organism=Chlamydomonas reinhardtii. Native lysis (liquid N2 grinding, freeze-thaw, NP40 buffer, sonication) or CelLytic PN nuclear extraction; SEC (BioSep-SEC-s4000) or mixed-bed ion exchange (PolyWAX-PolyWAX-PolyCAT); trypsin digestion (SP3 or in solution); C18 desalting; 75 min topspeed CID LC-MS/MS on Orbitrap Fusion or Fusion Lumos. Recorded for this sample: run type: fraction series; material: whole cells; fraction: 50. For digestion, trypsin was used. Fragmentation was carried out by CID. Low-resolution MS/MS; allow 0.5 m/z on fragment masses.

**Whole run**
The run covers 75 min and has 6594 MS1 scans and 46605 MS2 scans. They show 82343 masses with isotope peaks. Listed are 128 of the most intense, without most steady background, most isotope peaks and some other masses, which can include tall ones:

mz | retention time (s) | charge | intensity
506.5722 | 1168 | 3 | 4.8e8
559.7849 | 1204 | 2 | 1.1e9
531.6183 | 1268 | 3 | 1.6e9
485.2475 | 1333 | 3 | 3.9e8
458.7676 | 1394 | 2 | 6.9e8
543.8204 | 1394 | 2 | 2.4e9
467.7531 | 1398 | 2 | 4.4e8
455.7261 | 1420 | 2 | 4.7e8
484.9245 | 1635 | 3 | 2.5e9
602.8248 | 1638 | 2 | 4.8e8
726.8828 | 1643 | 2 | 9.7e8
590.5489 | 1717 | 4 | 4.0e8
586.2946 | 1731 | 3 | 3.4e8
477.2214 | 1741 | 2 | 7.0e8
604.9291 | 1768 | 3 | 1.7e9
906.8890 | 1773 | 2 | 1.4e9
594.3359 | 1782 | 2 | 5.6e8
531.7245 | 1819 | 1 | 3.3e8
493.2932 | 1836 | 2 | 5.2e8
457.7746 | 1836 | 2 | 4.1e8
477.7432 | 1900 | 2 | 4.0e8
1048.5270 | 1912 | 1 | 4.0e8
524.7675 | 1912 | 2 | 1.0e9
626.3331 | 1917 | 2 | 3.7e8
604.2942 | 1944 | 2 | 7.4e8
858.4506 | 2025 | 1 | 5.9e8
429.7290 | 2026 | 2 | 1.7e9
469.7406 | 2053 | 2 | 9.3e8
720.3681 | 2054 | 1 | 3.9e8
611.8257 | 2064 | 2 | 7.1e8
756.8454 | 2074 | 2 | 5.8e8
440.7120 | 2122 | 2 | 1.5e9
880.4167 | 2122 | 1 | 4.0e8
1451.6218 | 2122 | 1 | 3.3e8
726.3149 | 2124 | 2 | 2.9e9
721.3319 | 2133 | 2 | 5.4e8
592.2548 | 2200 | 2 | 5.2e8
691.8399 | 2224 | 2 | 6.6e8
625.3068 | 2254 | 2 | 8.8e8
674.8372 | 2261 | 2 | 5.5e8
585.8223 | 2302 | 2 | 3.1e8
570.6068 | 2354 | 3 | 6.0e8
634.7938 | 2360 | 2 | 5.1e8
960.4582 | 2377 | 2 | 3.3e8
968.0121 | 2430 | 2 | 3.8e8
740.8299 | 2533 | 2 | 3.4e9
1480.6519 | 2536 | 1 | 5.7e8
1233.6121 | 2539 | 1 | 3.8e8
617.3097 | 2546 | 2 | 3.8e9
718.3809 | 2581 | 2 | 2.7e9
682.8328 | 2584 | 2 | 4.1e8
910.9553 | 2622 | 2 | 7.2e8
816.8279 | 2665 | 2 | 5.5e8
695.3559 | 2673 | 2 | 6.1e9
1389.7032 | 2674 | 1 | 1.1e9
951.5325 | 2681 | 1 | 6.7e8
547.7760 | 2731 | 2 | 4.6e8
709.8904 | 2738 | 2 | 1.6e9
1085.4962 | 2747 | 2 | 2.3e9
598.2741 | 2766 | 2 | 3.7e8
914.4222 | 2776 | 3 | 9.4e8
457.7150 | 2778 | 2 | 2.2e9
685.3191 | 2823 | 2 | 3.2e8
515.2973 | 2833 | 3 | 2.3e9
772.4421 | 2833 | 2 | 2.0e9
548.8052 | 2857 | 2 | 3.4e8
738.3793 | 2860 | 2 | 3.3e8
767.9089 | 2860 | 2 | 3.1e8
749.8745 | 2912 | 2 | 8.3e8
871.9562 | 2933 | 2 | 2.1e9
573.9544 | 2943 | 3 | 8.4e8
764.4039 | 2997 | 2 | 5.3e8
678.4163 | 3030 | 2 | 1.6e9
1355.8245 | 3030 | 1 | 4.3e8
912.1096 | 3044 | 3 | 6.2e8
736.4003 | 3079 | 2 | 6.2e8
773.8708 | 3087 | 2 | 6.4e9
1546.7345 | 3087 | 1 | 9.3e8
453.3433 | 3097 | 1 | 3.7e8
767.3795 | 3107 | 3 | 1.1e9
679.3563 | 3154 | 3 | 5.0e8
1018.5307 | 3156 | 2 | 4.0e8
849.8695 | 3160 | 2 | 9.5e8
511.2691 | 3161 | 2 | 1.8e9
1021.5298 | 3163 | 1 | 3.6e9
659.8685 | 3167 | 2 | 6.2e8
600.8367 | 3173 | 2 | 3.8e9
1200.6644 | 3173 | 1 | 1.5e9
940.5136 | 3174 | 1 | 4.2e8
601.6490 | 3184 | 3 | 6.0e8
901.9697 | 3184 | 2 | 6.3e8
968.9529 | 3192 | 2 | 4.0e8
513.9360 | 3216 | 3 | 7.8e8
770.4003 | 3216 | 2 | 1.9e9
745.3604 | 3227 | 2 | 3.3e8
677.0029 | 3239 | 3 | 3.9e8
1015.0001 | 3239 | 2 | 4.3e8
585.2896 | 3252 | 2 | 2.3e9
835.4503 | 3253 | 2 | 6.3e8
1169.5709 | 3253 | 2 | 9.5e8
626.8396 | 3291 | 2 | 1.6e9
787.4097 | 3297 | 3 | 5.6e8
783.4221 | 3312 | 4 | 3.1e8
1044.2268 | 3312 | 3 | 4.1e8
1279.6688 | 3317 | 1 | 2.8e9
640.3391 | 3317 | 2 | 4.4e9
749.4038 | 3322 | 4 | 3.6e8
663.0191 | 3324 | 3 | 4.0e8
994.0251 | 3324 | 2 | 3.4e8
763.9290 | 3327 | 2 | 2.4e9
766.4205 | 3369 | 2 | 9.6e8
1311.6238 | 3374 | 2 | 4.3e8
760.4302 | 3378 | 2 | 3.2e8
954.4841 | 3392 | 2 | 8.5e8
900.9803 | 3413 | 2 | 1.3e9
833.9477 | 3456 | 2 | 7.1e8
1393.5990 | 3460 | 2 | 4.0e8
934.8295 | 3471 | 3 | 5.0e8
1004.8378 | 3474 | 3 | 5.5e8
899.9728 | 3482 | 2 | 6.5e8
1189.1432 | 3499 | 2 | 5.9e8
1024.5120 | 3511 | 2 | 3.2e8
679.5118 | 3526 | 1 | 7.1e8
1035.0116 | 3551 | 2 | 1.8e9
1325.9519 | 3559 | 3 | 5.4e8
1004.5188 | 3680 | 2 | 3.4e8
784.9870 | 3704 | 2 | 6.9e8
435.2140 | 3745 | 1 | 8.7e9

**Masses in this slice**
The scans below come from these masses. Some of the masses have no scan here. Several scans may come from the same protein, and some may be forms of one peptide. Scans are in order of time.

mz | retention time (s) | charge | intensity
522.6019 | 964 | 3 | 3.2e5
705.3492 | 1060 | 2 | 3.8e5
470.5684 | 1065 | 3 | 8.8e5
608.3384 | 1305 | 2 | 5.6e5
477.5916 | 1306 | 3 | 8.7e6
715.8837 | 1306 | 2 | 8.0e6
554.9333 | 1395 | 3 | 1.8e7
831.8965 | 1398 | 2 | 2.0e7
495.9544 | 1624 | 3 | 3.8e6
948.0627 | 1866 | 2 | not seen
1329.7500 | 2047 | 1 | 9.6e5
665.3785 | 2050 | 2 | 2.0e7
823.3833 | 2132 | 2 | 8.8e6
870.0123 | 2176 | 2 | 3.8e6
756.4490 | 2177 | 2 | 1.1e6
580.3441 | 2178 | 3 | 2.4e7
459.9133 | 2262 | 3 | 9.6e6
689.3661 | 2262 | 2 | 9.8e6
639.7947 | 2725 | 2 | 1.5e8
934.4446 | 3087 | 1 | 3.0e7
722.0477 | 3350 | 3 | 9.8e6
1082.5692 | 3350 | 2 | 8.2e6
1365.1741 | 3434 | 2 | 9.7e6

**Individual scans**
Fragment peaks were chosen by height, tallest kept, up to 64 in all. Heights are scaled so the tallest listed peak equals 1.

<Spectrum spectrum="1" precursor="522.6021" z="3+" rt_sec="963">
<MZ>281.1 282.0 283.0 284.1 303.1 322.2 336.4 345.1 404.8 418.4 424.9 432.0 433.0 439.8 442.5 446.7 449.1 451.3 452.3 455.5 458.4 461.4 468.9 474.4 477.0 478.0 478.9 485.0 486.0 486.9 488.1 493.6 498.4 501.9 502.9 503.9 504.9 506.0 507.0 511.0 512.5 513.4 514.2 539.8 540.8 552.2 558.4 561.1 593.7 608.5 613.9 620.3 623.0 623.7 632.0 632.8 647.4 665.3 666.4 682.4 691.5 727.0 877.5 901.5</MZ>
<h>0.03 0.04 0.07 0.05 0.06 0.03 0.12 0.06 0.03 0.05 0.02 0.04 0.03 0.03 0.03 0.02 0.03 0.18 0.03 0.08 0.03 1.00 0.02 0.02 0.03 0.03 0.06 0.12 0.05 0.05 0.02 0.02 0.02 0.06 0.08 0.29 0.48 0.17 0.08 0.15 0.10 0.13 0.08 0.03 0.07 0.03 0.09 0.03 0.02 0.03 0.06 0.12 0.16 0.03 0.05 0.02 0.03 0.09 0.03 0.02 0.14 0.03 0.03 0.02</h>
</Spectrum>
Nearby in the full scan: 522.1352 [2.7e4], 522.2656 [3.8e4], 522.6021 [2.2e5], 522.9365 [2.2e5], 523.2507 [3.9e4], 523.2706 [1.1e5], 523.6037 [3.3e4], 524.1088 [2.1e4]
Suggested sequence: LAHETLPDQEEKR [high, 99%]
Annotated peaks: 322.2 [b3], 451.3 [y7++ or b4], 461.4 [y11+++], 485.0 [y12+++], 552.2 [b5], 558.4 [y9++], 623.0 [y10++], 665.3 [b6], 666.4 [b6 isotope], 691.5 [y11++], 877.5 [b8], 901.5 [y7]

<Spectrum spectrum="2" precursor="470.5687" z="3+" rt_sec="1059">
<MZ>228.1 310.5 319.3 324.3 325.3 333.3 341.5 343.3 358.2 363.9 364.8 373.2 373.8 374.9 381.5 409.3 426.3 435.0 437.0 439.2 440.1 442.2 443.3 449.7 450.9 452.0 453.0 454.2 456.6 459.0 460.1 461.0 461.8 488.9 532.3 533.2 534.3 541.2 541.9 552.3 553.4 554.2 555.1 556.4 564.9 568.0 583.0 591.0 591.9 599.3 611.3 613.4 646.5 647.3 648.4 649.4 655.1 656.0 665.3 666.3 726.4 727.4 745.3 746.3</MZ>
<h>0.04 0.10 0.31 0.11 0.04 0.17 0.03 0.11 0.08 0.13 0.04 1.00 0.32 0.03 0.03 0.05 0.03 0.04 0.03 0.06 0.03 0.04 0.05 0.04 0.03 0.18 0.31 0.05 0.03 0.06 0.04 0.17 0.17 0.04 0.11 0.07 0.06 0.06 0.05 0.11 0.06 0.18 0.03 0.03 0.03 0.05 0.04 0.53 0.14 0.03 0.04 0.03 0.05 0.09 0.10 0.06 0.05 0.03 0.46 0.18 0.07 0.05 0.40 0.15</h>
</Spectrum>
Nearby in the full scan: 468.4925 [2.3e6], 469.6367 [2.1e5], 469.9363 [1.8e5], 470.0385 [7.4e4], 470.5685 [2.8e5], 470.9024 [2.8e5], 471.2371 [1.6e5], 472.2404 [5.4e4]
Relative to scan 1, the neutral mass is about 156.10 Da lighter. Recurring here: scan 1's b5 and b6. Moved by the same mass: scan 1's y7 to 745.3 (y6 here).
Suggested sequence: LAHETLPDQEEK [high, 99%]
Annotated peaks: 324.3 [b6-H2O++], 333.3 [b6++], 373.2 [y6++], 552.3 [b5], 647.3 [b6-H2O], 648.4 [y5], 665.3 [b6], 666.3 [b6 isotope], 745.3 [y6], 746.3 [y6 isotope]

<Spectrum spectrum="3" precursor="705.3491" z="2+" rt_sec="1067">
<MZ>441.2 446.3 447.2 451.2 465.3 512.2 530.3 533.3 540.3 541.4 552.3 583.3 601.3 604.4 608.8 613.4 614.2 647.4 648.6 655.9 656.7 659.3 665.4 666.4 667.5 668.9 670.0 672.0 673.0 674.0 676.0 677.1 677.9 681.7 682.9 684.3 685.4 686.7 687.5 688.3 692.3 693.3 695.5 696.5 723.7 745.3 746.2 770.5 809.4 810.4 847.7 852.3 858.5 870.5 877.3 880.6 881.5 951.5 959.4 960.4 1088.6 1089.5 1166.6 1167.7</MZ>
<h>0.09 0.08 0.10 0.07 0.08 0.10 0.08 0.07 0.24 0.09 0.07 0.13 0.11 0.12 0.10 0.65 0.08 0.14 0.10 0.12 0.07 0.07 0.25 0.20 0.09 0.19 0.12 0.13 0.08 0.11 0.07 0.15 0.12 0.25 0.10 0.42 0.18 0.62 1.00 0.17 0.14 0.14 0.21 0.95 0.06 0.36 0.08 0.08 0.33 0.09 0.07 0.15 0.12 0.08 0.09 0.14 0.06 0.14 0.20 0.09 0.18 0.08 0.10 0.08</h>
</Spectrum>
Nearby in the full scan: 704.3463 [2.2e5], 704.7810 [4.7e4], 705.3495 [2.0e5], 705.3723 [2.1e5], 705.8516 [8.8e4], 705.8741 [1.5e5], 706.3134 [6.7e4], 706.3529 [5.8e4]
The same neutral mass as scan 2, at another charge and at about the same time. Shared peaks include that scan's b5, b6 and y6.
Suggested sequence: LAHETLPDQEEK [high, 99%]
Annotated peaks: 451.2 [b4], 533.3 [y4], 552.3 [b5], 613.4 [y10++], 647.4 [b6-H2O], 665.4 [b6], 696.5 [prec-H2O++], 745.3 [y6], 746.2 [y6 isotope], 858.5 [y7], 877.3 [b8], 959.4 [y8], 960.4 [y8 isotope], 1088.6 [y9], 1089.5 [y9 isotope]

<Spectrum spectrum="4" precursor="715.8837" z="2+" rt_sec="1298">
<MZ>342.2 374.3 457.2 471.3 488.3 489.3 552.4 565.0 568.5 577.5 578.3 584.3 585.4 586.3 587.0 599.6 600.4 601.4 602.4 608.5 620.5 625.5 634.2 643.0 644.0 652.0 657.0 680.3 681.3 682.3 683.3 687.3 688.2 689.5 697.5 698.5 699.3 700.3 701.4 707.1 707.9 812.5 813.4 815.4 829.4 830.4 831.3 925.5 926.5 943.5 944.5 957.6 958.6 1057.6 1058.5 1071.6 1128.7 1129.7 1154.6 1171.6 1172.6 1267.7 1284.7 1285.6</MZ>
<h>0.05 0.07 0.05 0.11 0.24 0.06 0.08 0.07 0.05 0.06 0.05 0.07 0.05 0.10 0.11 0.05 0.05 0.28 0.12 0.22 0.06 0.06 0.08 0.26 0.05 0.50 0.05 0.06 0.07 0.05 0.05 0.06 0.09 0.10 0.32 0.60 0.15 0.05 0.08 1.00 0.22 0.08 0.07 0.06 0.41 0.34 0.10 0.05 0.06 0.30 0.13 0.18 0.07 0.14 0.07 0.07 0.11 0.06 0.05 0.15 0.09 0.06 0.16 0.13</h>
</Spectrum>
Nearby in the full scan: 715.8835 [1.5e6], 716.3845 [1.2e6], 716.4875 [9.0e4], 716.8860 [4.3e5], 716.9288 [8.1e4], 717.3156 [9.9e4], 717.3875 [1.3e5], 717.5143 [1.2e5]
Suggested sequence: GASSGNKDIINNLK [high, 99%]
Annotated peaks: 342.2 [b5-H2O], 374.3 [y3], 457.2 [b6-NH3], 471.3 [y4-NH3], 488.3 [y4], 489.3 [y4 isotope], 565.0 [y10++], 586.3 [b12++], 601.4 [y5], 608.5 [y11++], 643.0 [b13++ or y12-H2O++], 652.0 [y12++], 697.5 [y6-NH3], 707.1 [prec-H2O++], 812.5 [y7-NH3 or b9-H2O], 829.4 [y7], 925.5 [b10-H2O], 926.5 [b10-NH3], 943.5 [b10], 944.5 [b10 isotope], 957.6 [y8], 958.6 [y8 isotope], 1057.6 [b11], 1058.5 [b11 isotope], 1071.6 [y9], 1128.7 [y10], 1129.7 [y10 isotope], 1154.6 [b12-NH3], 1171.6 [b12], 1172.6 [b12 isotope], 1267.7 [b13-NH3], 1284.7 [b13]

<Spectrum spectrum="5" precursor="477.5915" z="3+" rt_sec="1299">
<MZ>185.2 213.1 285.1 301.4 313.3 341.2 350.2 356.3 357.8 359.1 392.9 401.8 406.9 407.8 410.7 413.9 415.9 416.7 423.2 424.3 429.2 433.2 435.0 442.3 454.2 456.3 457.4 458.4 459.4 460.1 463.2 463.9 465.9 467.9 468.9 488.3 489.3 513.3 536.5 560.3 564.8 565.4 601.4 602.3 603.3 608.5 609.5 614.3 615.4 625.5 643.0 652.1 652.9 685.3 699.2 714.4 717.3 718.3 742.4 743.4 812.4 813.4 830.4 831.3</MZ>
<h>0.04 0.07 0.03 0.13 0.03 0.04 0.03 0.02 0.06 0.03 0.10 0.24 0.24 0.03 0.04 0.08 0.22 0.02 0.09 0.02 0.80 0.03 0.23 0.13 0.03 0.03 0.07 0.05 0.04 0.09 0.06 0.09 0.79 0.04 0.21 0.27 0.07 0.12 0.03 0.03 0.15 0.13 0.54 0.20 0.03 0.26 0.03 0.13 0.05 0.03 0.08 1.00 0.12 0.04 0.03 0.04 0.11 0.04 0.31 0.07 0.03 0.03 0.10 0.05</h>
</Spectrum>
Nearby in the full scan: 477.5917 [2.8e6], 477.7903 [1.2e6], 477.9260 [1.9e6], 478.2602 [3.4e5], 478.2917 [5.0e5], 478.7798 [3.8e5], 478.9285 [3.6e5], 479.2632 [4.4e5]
Same neutral mass as scan 4, in a different charge state and at about the same time. Recurring here: that scan's y4, y5, y10++, y11++ and y12++.
Suggested sequence: GASSGNKDIINNLK [high, 99%]
Annotated peaks: 285.1 [b4-H2O], 301.4 [y5++ or b7++], 359.1 [b8++], 406.9 [b9-H2O++ or y7-NH3++], 415.9 [b9++], 435.0 [y12+++], 488.3 [y4], 489.3 [y4 isotope], 536.5 [y9++], 564.8 [y10++], 601.4 [y5], 608.5 [y11++], 652.1 [y12++], 714.4 [y6], 717.3 [b8], 718.3 [b8 isotope], 830.4 [b9], 831.3 [b9 isotope]

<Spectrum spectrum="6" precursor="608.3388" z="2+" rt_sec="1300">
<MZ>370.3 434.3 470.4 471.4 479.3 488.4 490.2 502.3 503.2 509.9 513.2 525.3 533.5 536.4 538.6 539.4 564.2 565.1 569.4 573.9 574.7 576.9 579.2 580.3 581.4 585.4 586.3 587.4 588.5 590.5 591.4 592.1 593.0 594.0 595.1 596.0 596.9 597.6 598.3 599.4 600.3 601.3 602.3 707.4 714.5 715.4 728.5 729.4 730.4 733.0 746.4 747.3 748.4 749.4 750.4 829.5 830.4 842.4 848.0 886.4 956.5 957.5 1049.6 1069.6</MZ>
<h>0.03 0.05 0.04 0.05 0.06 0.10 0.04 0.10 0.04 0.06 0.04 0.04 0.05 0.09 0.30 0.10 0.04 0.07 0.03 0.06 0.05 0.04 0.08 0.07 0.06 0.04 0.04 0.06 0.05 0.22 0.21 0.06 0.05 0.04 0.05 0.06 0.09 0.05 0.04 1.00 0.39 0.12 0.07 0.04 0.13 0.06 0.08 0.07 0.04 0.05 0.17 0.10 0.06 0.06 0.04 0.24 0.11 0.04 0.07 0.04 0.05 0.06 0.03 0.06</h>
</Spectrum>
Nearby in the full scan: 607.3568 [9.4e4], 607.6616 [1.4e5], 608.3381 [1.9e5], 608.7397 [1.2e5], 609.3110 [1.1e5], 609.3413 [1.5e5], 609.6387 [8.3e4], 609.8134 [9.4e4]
Compared with scan 5, the neutral mass is about 215.09 Da lighter. The two peak together, so the shorter may have broken off the longer in the ion source. The peaks in common include scan 5's y4, y6 and y9++. Moved by the same mass: scan 5's b8 to 502.3 (b5 here).
Suggested sequence: SGNKDIINNLK [high, 99%]
Annotated peaks: 370.3 [b4-NH3], 488.4 [y4], 502.3 [b5], 503.2 [b5 isotope], 536.4 [y9++], 598.3 [b6-NH3], 599.4 [prec-H2O++], 714.5 [y6], 715.4 [y6 isotope], 728.5 [b7], 829.5 [y7], 830.4 [y7 isotope], 842.4 [b8], 956.5 [b9], 957.5 [y8], 1069.6 [b10]

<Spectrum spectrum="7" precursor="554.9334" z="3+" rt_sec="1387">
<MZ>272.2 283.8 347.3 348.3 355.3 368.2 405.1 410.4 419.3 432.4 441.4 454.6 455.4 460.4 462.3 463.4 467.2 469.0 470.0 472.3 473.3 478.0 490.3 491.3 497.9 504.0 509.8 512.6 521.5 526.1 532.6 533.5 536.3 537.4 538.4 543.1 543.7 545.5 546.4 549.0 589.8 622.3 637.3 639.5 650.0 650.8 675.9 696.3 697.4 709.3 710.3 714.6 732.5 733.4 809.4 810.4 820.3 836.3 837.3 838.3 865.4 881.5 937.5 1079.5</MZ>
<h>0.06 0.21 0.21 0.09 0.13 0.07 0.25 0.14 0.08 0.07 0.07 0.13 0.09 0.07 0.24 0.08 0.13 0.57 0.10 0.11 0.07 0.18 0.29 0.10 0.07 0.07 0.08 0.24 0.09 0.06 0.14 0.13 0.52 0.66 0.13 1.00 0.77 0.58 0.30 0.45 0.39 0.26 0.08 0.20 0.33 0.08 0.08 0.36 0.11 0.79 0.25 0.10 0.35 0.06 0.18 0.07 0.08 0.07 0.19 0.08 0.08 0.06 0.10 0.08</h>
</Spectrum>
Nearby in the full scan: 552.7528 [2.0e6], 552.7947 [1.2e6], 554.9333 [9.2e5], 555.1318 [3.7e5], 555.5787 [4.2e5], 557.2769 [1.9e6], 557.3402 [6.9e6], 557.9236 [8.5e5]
Suggested sequence: QAIRDELQSC(cam)DATR [high, 99%]
Annotated peaks: 347.3 [y3], 355.3 [y6++], 410.4 [y7-H2O++], 419.3 [y7++], 441.4 [a4], 462.3 [y4], 463.4 [y4 isotope], 478.0 [b8++], 512.6 [y13+++ or b9-H2O++], 521.5 [b9++], 549.0 [prec-H2O+++], 622.3 [y5], 650.0 [b11-H2O++], 675.9 [y11++], 696.3 [b6-NH3], 697.4 [b6-NH3 isotope], 709.3 [y6], 710.3 [y6 isotope], 732.5 [y12++], 837.3 [y7], 838.3 [y7 isotope], 1079.5 [y9]

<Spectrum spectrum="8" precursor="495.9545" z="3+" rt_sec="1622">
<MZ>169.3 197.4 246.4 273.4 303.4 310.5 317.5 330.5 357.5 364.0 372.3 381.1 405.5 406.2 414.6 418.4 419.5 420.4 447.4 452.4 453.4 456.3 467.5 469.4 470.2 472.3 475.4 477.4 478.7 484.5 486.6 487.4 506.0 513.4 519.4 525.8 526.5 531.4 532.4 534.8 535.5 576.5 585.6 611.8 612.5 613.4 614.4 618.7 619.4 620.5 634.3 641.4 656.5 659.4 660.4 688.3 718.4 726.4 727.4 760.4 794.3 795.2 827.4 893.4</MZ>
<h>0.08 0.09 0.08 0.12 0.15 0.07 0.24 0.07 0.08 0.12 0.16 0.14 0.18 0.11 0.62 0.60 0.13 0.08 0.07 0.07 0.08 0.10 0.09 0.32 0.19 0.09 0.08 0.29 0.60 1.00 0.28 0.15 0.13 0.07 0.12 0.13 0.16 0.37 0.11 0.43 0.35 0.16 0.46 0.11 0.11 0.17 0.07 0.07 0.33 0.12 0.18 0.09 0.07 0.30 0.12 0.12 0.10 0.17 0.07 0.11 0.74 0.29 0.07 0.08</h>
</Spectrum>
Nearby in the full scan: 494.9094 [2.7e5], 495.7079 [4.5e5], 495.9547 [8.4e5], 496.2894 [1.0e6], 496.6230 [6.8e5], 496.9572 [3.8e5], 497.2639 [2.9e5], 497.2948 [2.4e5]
Suggested sequence: RVQTQLTQLTAAR [high, 99%]
Annotated peaks: 246.4 [y2], 330.5 [y6++], 364.0 [b6++], 381.1 [y7++], 405.5 [b7-H2O++], 414.6 [b7++], 418.4 [y4], 419.5 [y4 isotope], 469.4 [b8-H2O++], 478.7 [b8++], 513.4 [y5-H2O], 531.4 [y5], 532.4 [y5 isotope], 534.8 [b9++], 576.5 [b10-H2O++], 585.6 [b10++], 613.4 [b5], 614.4 [b5 isotope], 659.4 [y6], 660.4 [y6 isotope], 726.4 [b6], 727.4 [b6 isotope], 760.4 [y7], 827.4 [b7]

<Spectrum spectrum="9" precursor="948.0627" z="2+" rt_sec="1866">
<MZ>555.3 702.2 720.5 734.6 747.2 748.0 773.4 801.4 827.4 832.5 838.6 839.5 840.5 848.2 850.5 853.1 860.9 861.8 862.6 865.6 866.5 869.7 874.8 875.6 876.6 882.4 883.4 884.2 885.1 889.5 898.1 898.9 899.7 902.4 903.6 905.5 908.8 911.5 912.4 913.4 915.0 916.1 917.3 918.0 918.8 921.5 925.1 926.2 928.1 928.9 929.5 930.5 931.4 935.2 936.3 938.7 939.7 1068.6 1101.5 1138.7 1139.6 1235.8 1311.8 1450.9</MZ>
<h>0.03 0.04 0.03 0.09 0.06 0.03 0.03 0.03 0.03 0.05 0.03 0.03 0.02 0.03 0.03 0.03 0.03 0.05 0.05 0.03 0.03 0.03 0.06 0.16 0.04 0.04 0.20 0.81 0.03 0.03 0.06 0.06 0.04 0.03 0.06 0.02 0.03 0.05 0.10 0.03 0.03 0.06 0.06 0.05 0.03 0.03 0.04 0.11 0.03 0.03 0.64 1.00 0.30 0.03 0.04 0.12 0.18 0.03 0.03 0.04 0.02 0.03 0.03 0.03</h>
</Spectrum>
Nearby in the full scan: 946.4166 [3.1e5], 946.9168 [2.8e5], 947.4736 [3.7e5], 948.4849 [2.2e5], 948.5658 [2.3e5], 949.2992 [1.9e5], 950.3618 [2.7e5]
Suggested sequence: RVQTQLTQLTAARPLAK [fairly high, 90%]
Annotated peaks: 734.6 [b13++], 1311.8 [b12], 1450.9 [b13-NH3]

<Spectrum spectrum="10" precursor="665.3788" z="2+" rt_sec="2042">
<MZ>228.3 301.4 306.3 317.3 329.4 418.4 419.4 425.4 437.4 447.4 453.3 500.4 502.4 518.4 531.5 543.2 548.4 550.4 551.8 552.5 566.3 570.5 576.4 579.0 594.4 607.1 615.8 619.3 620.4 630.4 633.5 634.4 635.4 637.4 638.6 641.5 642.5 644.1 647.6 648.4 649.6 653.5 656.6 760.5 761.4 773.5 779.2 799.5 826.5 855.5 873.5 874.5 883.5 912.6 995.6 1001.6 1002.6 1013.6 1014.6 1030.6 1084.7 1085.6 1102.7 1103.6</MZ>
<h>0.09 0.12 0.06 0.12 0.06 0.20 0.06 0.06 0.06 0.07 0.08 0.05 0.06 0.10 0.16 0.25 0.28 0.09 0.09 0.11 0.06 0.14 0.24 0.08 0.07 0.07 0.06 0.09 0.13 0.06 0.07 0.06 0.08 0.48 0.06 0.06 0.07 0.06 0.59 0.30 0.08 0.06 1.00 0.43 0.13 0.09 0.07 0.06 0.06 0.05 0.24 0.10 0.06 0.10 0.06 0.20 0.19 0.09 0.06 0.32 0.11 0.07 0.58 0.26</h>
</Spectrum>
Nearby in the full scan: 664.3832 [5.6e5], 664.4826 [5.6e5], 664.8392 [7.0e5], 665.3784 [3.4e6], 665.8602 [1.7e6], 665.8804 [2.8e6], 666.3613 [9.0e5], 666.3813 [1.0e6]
Relative to scan 8, the neutral mass is about 156.10 Da lighter. Recurring here: scan 8's y4, y5 and y7. Shifted by that mass: that scan's b6 to 570.5 (b5 here).
Suggested sequence: VQTQLTQLTAAR [high, 99%]
Annotated peaks: 228.3 [b2], 317.3 [y3], 329.4 [b3], 418.4 [y4], 419.4 [y4 isotope], 437.4 [y8++], 531.5 [y5], 551.8 [y10++], 570.5 [b5], 615.8 [y11++], 641.5 [y6-H2O], 642.5 [y6-NH3], 653.5 [b6-H2O], 656.6 [prec-H2O++], 760.5 [y7], 761.4 [y7 isotope], 799.5 [b7], 855.5 [y8-H2O], 873.5 [y8], 874.5 [y8 isotope], 912.6 [b8], 995.6 [b9-H2O], 1001.6 [y9], 1013.6 [b9], 1014.6 [b9 isotope], 1084.7 [b10], 1102.7 [y10], 1103.6 [y10 isotope]

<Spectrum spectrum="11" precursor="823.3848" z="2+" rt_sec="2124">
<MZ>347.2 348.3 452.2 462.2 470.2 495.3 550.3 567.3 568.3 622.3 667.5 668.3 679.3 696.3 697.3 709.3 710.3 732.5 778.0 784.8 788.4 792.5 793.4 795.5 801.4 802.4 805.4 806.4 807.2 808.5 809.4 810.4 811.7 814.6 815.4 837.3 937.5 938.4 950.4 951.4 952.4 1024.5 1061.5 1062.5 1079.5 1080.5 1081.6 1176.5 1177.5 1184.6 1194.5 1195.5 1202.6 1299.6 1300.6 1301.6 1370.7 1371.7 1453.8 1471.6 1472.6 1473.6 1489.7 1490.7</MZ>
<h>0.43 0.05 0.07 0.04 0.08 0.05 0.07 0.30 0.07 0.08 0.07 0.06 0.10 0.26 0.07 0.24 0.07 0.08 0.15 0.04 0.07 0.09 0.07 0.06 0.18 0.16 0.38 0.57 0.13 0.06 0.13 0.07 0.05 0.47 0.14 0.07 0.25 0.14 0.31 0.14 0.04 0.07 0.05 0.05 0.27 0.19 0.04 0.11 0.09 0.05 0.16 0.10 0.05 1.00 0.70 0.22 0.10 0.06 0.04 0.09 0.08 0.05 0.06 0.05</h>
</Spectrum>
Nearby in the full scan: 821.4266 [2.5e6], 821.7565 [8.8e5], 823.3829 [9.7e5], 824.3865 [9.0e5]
Compared with scan 7, the neutral mass is about 17.02 Da lighter. Shared peaks include scan 7's y3, y4, y5, y6, y7, y9 and y12++.
Suggested sequence: (pyro)-QAIRDELQSC(cam)DATR [high, 99%]
Annotated peaks: 347.2 [y3], 452.2 [b4], 462.2 [y4], 550.3 [b5-NH3], 567.3 [b5], 568.3 [b5 isotope], 622.3 [y5], 679.3 [b6-NH3], 696.3 [b6], 697.3 [b6 isotope], 709.3 [y6], 710.3 [y6 isotope], 732.5 [y12++], 809.4 [b7], 810.4 [b7 isotope], 814.6 [prec-H2O++], 837.3 [y7], 937.5 [b8], 938.4 [b8 isotope], 950.4 [y8], 951.4 [y8 isotope], 1024.5 [b9], 1061.5 [y9-H2O], 1079.5 [y9], 1080.5 [y9 isotope], 1176.5 [y10-H2O], 1177.5 [y10-H2O isotope], 1184.6 [b10], 1194.5 [y10], 1195.5 [y10 isotope], 1299.6 [b11], 1300.6 [b11 isotope], 1370.7 [b12], 1371.7 [b12 isotope], 1453.8 [b13-H2O], 1471.6 [b13], 1472.6 [b13 isotope]

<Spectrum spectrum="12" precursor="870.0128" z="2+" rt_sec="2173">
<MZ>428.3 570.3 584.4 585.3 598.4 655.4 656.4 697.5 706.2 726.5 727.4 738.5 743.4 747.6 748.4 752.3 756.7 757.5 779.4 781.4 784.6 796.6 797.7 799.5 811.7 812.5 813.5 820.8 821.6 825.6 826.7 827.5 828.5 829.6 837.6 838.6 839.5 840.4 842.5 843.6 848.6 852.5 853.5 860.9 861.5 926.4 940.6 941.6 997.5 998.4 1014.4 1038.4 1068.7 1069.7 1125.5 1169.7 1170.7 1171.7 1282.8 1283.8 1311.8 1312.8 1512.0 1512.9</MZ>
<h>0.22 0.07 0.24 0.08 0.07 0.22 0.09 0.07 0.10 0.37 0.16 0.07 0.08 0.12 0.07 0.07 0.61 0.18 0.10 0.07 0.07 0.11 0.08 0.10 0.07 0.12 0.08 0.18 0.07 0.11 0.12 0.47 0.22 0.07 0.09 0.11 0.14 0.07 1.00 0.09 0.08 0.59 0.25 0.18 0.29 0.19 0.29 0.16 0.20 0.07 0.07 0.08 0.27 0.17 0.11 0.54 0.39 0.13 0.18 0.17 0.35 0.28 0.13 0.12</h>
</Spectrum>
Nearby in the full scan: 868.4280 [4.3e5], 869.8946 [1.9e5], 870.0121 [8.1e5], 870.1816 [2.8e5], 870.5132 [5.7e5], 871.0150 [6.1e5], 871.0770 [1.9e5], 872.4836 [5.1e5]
Relative to scan 10, this peptide measures about 409.27 Da heavier. The peaks in common include that scan's b5 and b7. Moved by the same mass: that scan's y3 to 726.5 (y7 here), y4 to 827.5 (y8 here), y5 to 940.6 (y9 here), y7 to 1169.7 (y11 here), y8 to 1282.8 (y12 here).
Suggested sequence: VQTQLTQLTAARPLAK [high, 99%]
Annotated peaks: 428.3 [y4], 570.3 [b5], 584.4 [y5], 585.3 [y5 isotope], 655.4 [y6], 656.4 [y6 isotope], 706.2 [y13++], 726.5 [y7], 727.4 [y7 isotope], 756.7 [y14++], 781.4 [b7-H2O], 799.5 [b7], 811.7 [y15-H2O++], 827.5 [y8], 828.5 [y8 isotope], 860.9 [prec-H2O++], 940.6 [y9], 941.6 [y9 isotope], 1068.7 [y10], 1069.7 [y10 isotope], 1169.7 [y11], 1170.7 [y11 isotope], 1282.8 [y12], 1283.8 [y12 isotope], 1311.8 [b12], 1312.8 [b12 isotope], 1512.0 [y14], 1512.9 [y14 isotope]

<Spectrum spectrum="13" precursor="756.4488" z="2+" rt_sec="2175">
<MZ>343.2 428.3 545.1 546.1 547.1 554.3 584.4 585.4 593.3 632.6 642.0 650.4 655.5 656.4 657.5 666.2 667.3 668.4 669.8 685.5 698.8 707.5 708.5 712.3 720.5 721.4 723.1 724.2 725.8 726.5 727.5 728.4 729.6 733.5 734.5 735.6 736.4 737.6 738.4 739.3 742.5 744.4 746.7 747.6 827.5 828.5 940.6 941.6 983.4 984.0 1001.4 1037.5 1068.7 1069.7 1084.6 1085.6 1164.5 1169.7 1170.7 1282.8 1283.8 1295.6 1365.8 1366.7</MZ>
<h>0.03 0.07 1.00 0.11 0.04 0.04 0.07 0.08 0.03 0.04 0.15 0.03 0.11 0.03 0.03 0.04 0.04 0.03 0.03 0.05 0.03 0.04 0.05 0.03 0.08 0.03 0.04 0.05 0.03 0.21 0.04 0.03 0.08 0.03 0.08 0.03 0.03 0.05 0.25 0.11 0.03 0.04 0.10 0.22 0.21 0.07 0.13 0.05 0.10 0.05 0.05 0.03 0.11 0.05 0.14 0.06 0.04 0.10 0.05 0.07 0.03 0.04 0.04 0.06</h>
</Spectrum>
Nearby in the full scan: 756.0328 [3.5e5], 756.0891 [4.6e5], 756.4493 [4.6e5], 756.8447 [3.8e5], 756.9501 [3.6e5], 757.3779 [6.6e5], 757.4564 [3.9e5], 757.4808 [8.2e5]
Against scan 12, this peptide measures about 227.13 Da lighter. The two peak together, so the shorter may have broken off the longer in the ion source. Recurring here: that scan's y5, y6, y7, y8, y9, y10, y11 and y12. Shifted by that mass: that scan's b5 to 343.2 (b3 here), b12 to 1084.6 (b10 here).
Suggested sequence: TQLTQLTAARPLAK [high, 99%]
Annotated peaks: 343.2 [b3], 428.3 [y4], 554.3 [b5-H2O], 584.4 [y5], 585.4 [y11++], 642.0 [y12++], 655.5 [y6], 656.4 [y6 isotope], 685.5 [b6], 708.5 [y7-H2O], 726.5 [y7], 727.5 [y7 isotope], 747.6 [prec-H2O++], 827.5 [y8], 828.5 [y8 isotope], 940.6 [y9], 941.6 [y9 isotope], 1068.7 [y10], 1069.7 [y10 isotope], 1084.6 [b10], 1085.6 [b10 isotope], 1169.7 [y11], 1170.7 [y11 isotope], 1282.8 [y12], 1283.8 [y12 isotope], 1365.8 [b13]

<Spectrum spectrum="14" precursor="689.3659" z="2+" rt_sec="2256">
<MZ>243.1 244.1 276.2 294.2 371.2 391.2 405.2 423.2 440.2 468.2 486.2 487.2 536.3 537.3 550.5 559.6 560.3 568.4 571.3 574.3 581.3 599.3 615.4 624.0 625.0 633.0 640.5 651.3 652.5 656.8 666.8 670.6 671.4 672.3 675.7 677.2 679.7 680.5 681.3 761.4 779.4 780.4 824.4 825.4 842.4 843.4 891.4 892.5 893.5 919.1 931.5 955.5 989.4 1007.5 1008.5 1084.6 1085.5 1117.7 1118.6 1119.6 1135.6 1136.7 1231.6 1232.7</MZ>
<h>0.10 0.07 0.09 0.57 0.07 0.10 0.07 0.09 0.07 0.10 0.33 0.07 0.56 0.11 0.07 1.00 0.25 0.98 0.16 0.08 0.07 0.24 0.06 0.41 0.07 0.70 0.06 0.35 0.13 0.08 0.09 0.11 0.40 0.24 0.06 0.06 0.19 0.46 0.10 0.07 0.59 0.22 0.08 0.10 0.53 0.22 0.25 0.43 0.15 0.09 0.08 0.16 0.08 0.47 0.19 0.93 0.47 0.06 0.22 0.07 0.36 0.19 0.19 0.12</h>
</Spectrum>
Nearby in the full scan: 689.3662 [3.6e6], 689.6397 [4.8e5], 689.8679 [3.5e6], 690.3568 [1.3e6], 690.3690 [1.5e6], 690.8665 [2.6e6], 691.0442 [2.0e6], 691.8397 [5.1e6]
Suggested sequence: IEQDIKDLEFK [high, 99%]
Annotated peaks: 243.1 [b2], 276.2 [y2-H2O], 294.2 [y2], 371.2 [b3], 405.2 [y3-H2O], 423.2 [y3], 468.2 [b4-H2O], 486.2 [b4], 487.2 [b4 isotope], 536.3 [y4], 537.3 [y4 isotope], 568.4 [y9++], 571.3 [a5], 581.3 [b5-H2O], 599.3 [b5], 633.0 [y10++], 651.3 [y5], 652.5 [y5 isotope], 680.5 [prec-H2O++], 761.4 [y6-H2O], 779.4 [y6], 780.4 [y6 isotope], 824.4 [b7-H2O], 825.4 [b7-NH3], 842.4 [b7], 843.4 [b7 isotope], 892.5 [y7], 893.5 [y7 isotope], 955.5 [b8], 989.4 [y8-H2O], 1007.5 [y8], 1008.5 [y8 isotope], 1084.6 [b9], 1085.5 [b9 isotope], 1117.7 [y9-H2O], 1118.6 [y9-NH3], 1119.6 [y9-NH3 isotope], 1135.6 [y9], 1136.7 [y9 isotope], 1231.6 [b10], 1232.7 [b10 isotope]

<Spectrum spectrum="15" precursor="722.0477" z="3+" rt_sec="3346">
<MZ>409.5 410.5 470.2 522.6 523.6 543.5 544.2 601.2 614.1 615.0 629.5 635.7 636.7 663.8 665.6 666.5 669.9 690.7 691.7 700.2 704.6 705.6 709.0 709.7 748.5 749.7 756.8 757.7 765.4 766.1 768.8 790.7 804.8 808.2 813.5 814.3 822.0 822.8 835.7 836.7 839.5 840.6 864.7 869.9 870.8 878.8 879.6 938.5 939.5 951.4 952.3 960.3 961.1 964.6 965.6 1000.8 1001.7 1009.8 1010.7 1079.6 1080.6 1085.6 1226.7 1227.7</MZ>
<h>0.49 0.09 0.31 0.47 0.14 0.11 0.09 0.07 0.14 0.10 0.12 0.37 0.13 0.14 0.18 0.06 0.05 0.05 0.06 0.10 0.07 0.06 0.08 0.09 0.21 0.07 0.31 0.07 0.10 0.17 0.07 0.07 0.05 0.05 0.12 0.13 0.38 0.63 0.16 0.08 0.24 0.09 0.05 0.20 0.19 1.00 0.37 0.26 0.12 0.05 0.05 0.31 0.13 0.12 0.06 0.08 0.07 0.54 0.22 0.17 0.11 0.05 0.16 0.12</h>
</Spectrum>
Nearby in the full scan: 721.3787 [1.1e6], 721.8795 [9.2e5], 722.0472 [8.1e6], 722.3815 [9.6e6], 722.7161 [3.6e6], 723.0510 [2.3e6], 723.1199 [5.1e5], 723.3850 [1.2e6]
Suggested sequence: DRNNEPIVFDESLLIYVK [high, 99%]
Annotated peaks: 409.5 [y3], 410.5 [y3 isotope], 470.2 [b8++], 522.6 [y4], 523.6 [y4 isotope], 543.5 [b9++], 601.2 [b10++], 614.1 [y10++], 629.5 [b5], 635.7 [y5], 636.7 [y5 isotope], 663.8 [y11++], 665.6 [b11++], 709.0 [b12++], 748.5 [y6], 749.7 [y6 isotope], 765.4 [b13++], 768.8 [y13++], 822.0 [b14++], 835.7 [y7], 836.7 [y7 isotope], 839.5 [b7], 840.6 [b7 isotope], 878.8 [b15++], 938.5 [b8], 939.5 [b8 isotope], 960.3 [b16++], 964.6 [y8], 965.6 [y8 isotope], 1000.8 [b17-H2O++], 1009.8 [b17++], 1079.6 [y9], 1080.6 [y9 isotope], 1085.6 [b9], 1226.7 [y10], 1227.7 [y10 isotope]

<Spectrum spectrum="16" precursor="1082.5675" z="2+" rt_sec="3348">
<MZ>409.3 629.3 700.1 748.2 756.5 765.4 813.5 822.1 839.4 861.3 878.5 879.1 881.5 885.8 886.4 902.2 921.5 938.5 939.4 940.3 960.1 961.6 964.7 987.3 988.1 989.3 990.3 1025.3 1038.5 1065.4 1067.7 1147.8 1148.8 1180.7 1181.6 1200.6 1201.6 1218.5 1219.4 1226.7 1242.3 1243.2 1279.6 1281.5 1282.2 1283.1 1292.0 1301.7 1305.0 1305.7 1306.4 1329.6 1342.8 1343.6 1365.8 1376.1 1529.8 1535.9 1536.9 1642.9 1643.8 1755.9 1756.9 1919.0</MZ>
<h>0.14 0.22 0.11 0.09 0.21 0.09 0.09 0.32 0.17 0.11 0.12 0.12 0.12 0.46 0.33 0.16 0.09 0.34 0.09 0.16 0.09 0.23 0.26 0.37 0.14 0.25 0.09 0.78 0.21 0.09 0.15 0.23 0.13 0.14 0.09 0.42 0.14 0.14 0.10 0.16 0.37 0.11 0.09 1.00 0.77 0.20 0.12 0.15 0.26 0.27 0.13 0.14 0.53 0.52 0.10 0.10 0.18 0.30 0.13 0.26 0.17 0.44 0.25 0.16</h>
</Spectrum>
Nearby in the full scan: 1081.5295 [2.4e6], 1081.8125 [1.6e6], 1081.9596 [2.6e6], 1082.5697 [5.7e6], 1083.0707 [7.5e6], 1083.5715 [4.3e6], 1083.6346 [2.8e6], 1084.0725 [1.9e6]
The same neutral mass as scan 15, at another charge and at about the same time. Recurring here: scan 15's b8, b13++, b14++, b15++, b16++, y3, y8 and y10.
Suggested sequence: DRNNEPIVFDESLLIYVK [high, 99%]
Annotated peaks: 409.3 [y3], 629.3 [b5], 765.4 [b13++], 822.1 [b14++], 839.4 [b7], 878.5 [b15++], 921.5 [b8-NH3], 938.5 [b8], 939.4 [b8 isotope], 960.1 [b16++], 964.7 [y8], 1025.3 [y17++], 1200.6 [b10], 1201.6 [b10 isotope], 1226.7 [y10], 1301.7 [a11], 1329.6 [b11], 1529.8 [b13], 1535.9 [y13], 1536.9 [y13 isotope], 1642.9 [b14], 1643.8 [b14 isotope], 1755.9 [b15], 1756.9 [b15 isotope], 1919.0 [b16]

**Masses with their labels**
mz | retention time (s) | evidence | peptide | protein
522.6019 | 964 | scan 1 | LAHETLPDQEEKR | Uncharacterized protein (A0A2K3D8I4)
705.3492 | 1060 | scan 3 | LAHETLPDQEEK | Uncharacterized protein (A0A2K3D8I4)
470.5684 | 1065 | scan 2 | LAHETLPDQEEK | Uncharacterized protein (A0A2K3D8I4)
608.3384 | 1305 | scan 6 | SGNKDIINNLK | Uncharacterized protein (A0A2K3D8I4)
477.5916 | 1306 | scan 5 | GASSGNKDIINNLK | Uncharacterized protein (A0A2K3D8I4)
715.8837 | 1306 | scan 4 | GASSGNKDIINNLK | Uncharacterized protein (A0A2K3D8I4)
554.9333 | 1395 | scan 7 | QAIRDELQSC(cam)DATR | Uncharacterized protein (A0A2K3D8I4)
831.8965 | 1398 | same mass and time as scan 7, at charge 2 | QAIRDELQSC(cam)DATR | Uncharacterized protein (A0A2K3D8I4)
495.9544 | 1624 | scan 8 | RVQTQLTQLTAAR | Uncharacterized protein (A0A2K3D8I4)
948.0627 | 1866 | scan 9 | RVQTQLTQLTAARPLAK | Uncharacterized protein (A0A2K3D8I4)
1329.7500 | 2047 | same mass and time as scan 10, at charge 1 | VQTQLTQLTAAR | Uncharacterized protein (A0A2K3D8I4)
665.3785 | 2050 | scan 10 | VQTQLTQLTAAR | Uncharacterized protein (A0A2K3D8I4)
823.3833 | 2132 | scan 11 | (pyro)-QAIRDELQSC(cam)DATR | Uncharacterized protein (A0A2K3D8I4)
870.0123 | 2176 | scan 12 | VQTQLTQLTAARPLAK | Uncharacterized protein (A0A2K3D8I4)
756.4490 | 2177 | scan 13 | TQLTQLTAARPLAK | Uncharacterized protein (A0A2K3D8I4)
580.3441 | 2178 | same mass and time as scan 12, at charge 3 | VQTQLTQLTAARPLAK | Uncharacterized protein (A0A2K3D8I4)
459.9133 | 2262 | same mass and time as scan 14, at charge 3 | IEQDIKDLEFK | Uncharacterized protein (A0A2K3D8I4)
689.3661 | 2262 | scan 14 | IEQDIKDLEFK | Uncharacterized protein (A0A2K3D8I4)
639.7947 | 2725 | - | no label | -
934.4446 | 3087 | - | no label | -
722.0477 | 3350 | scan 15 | DRNNEPIVFDESLLIYVK | Uncharacterized protein (A0A2K3D8I4)
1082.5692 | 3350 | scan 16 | DRNNEPIVFDESLLIYVK | Uncharacterized protein (A0A2K3D8I4)
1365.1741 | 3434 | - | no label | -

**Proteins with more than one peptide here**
- Scans 1, 2, 3, 4, 5, 6, 7, 8, 9, 10, 11, 12, 13, 14, 15 and 16: 12 peptides of Uncharacterized protein (CHLRE_11g478800v5, A0A2K3D8I4). These scans cover residues 22-39, 87-100, 114-127 and 149-188 of its 678 residues.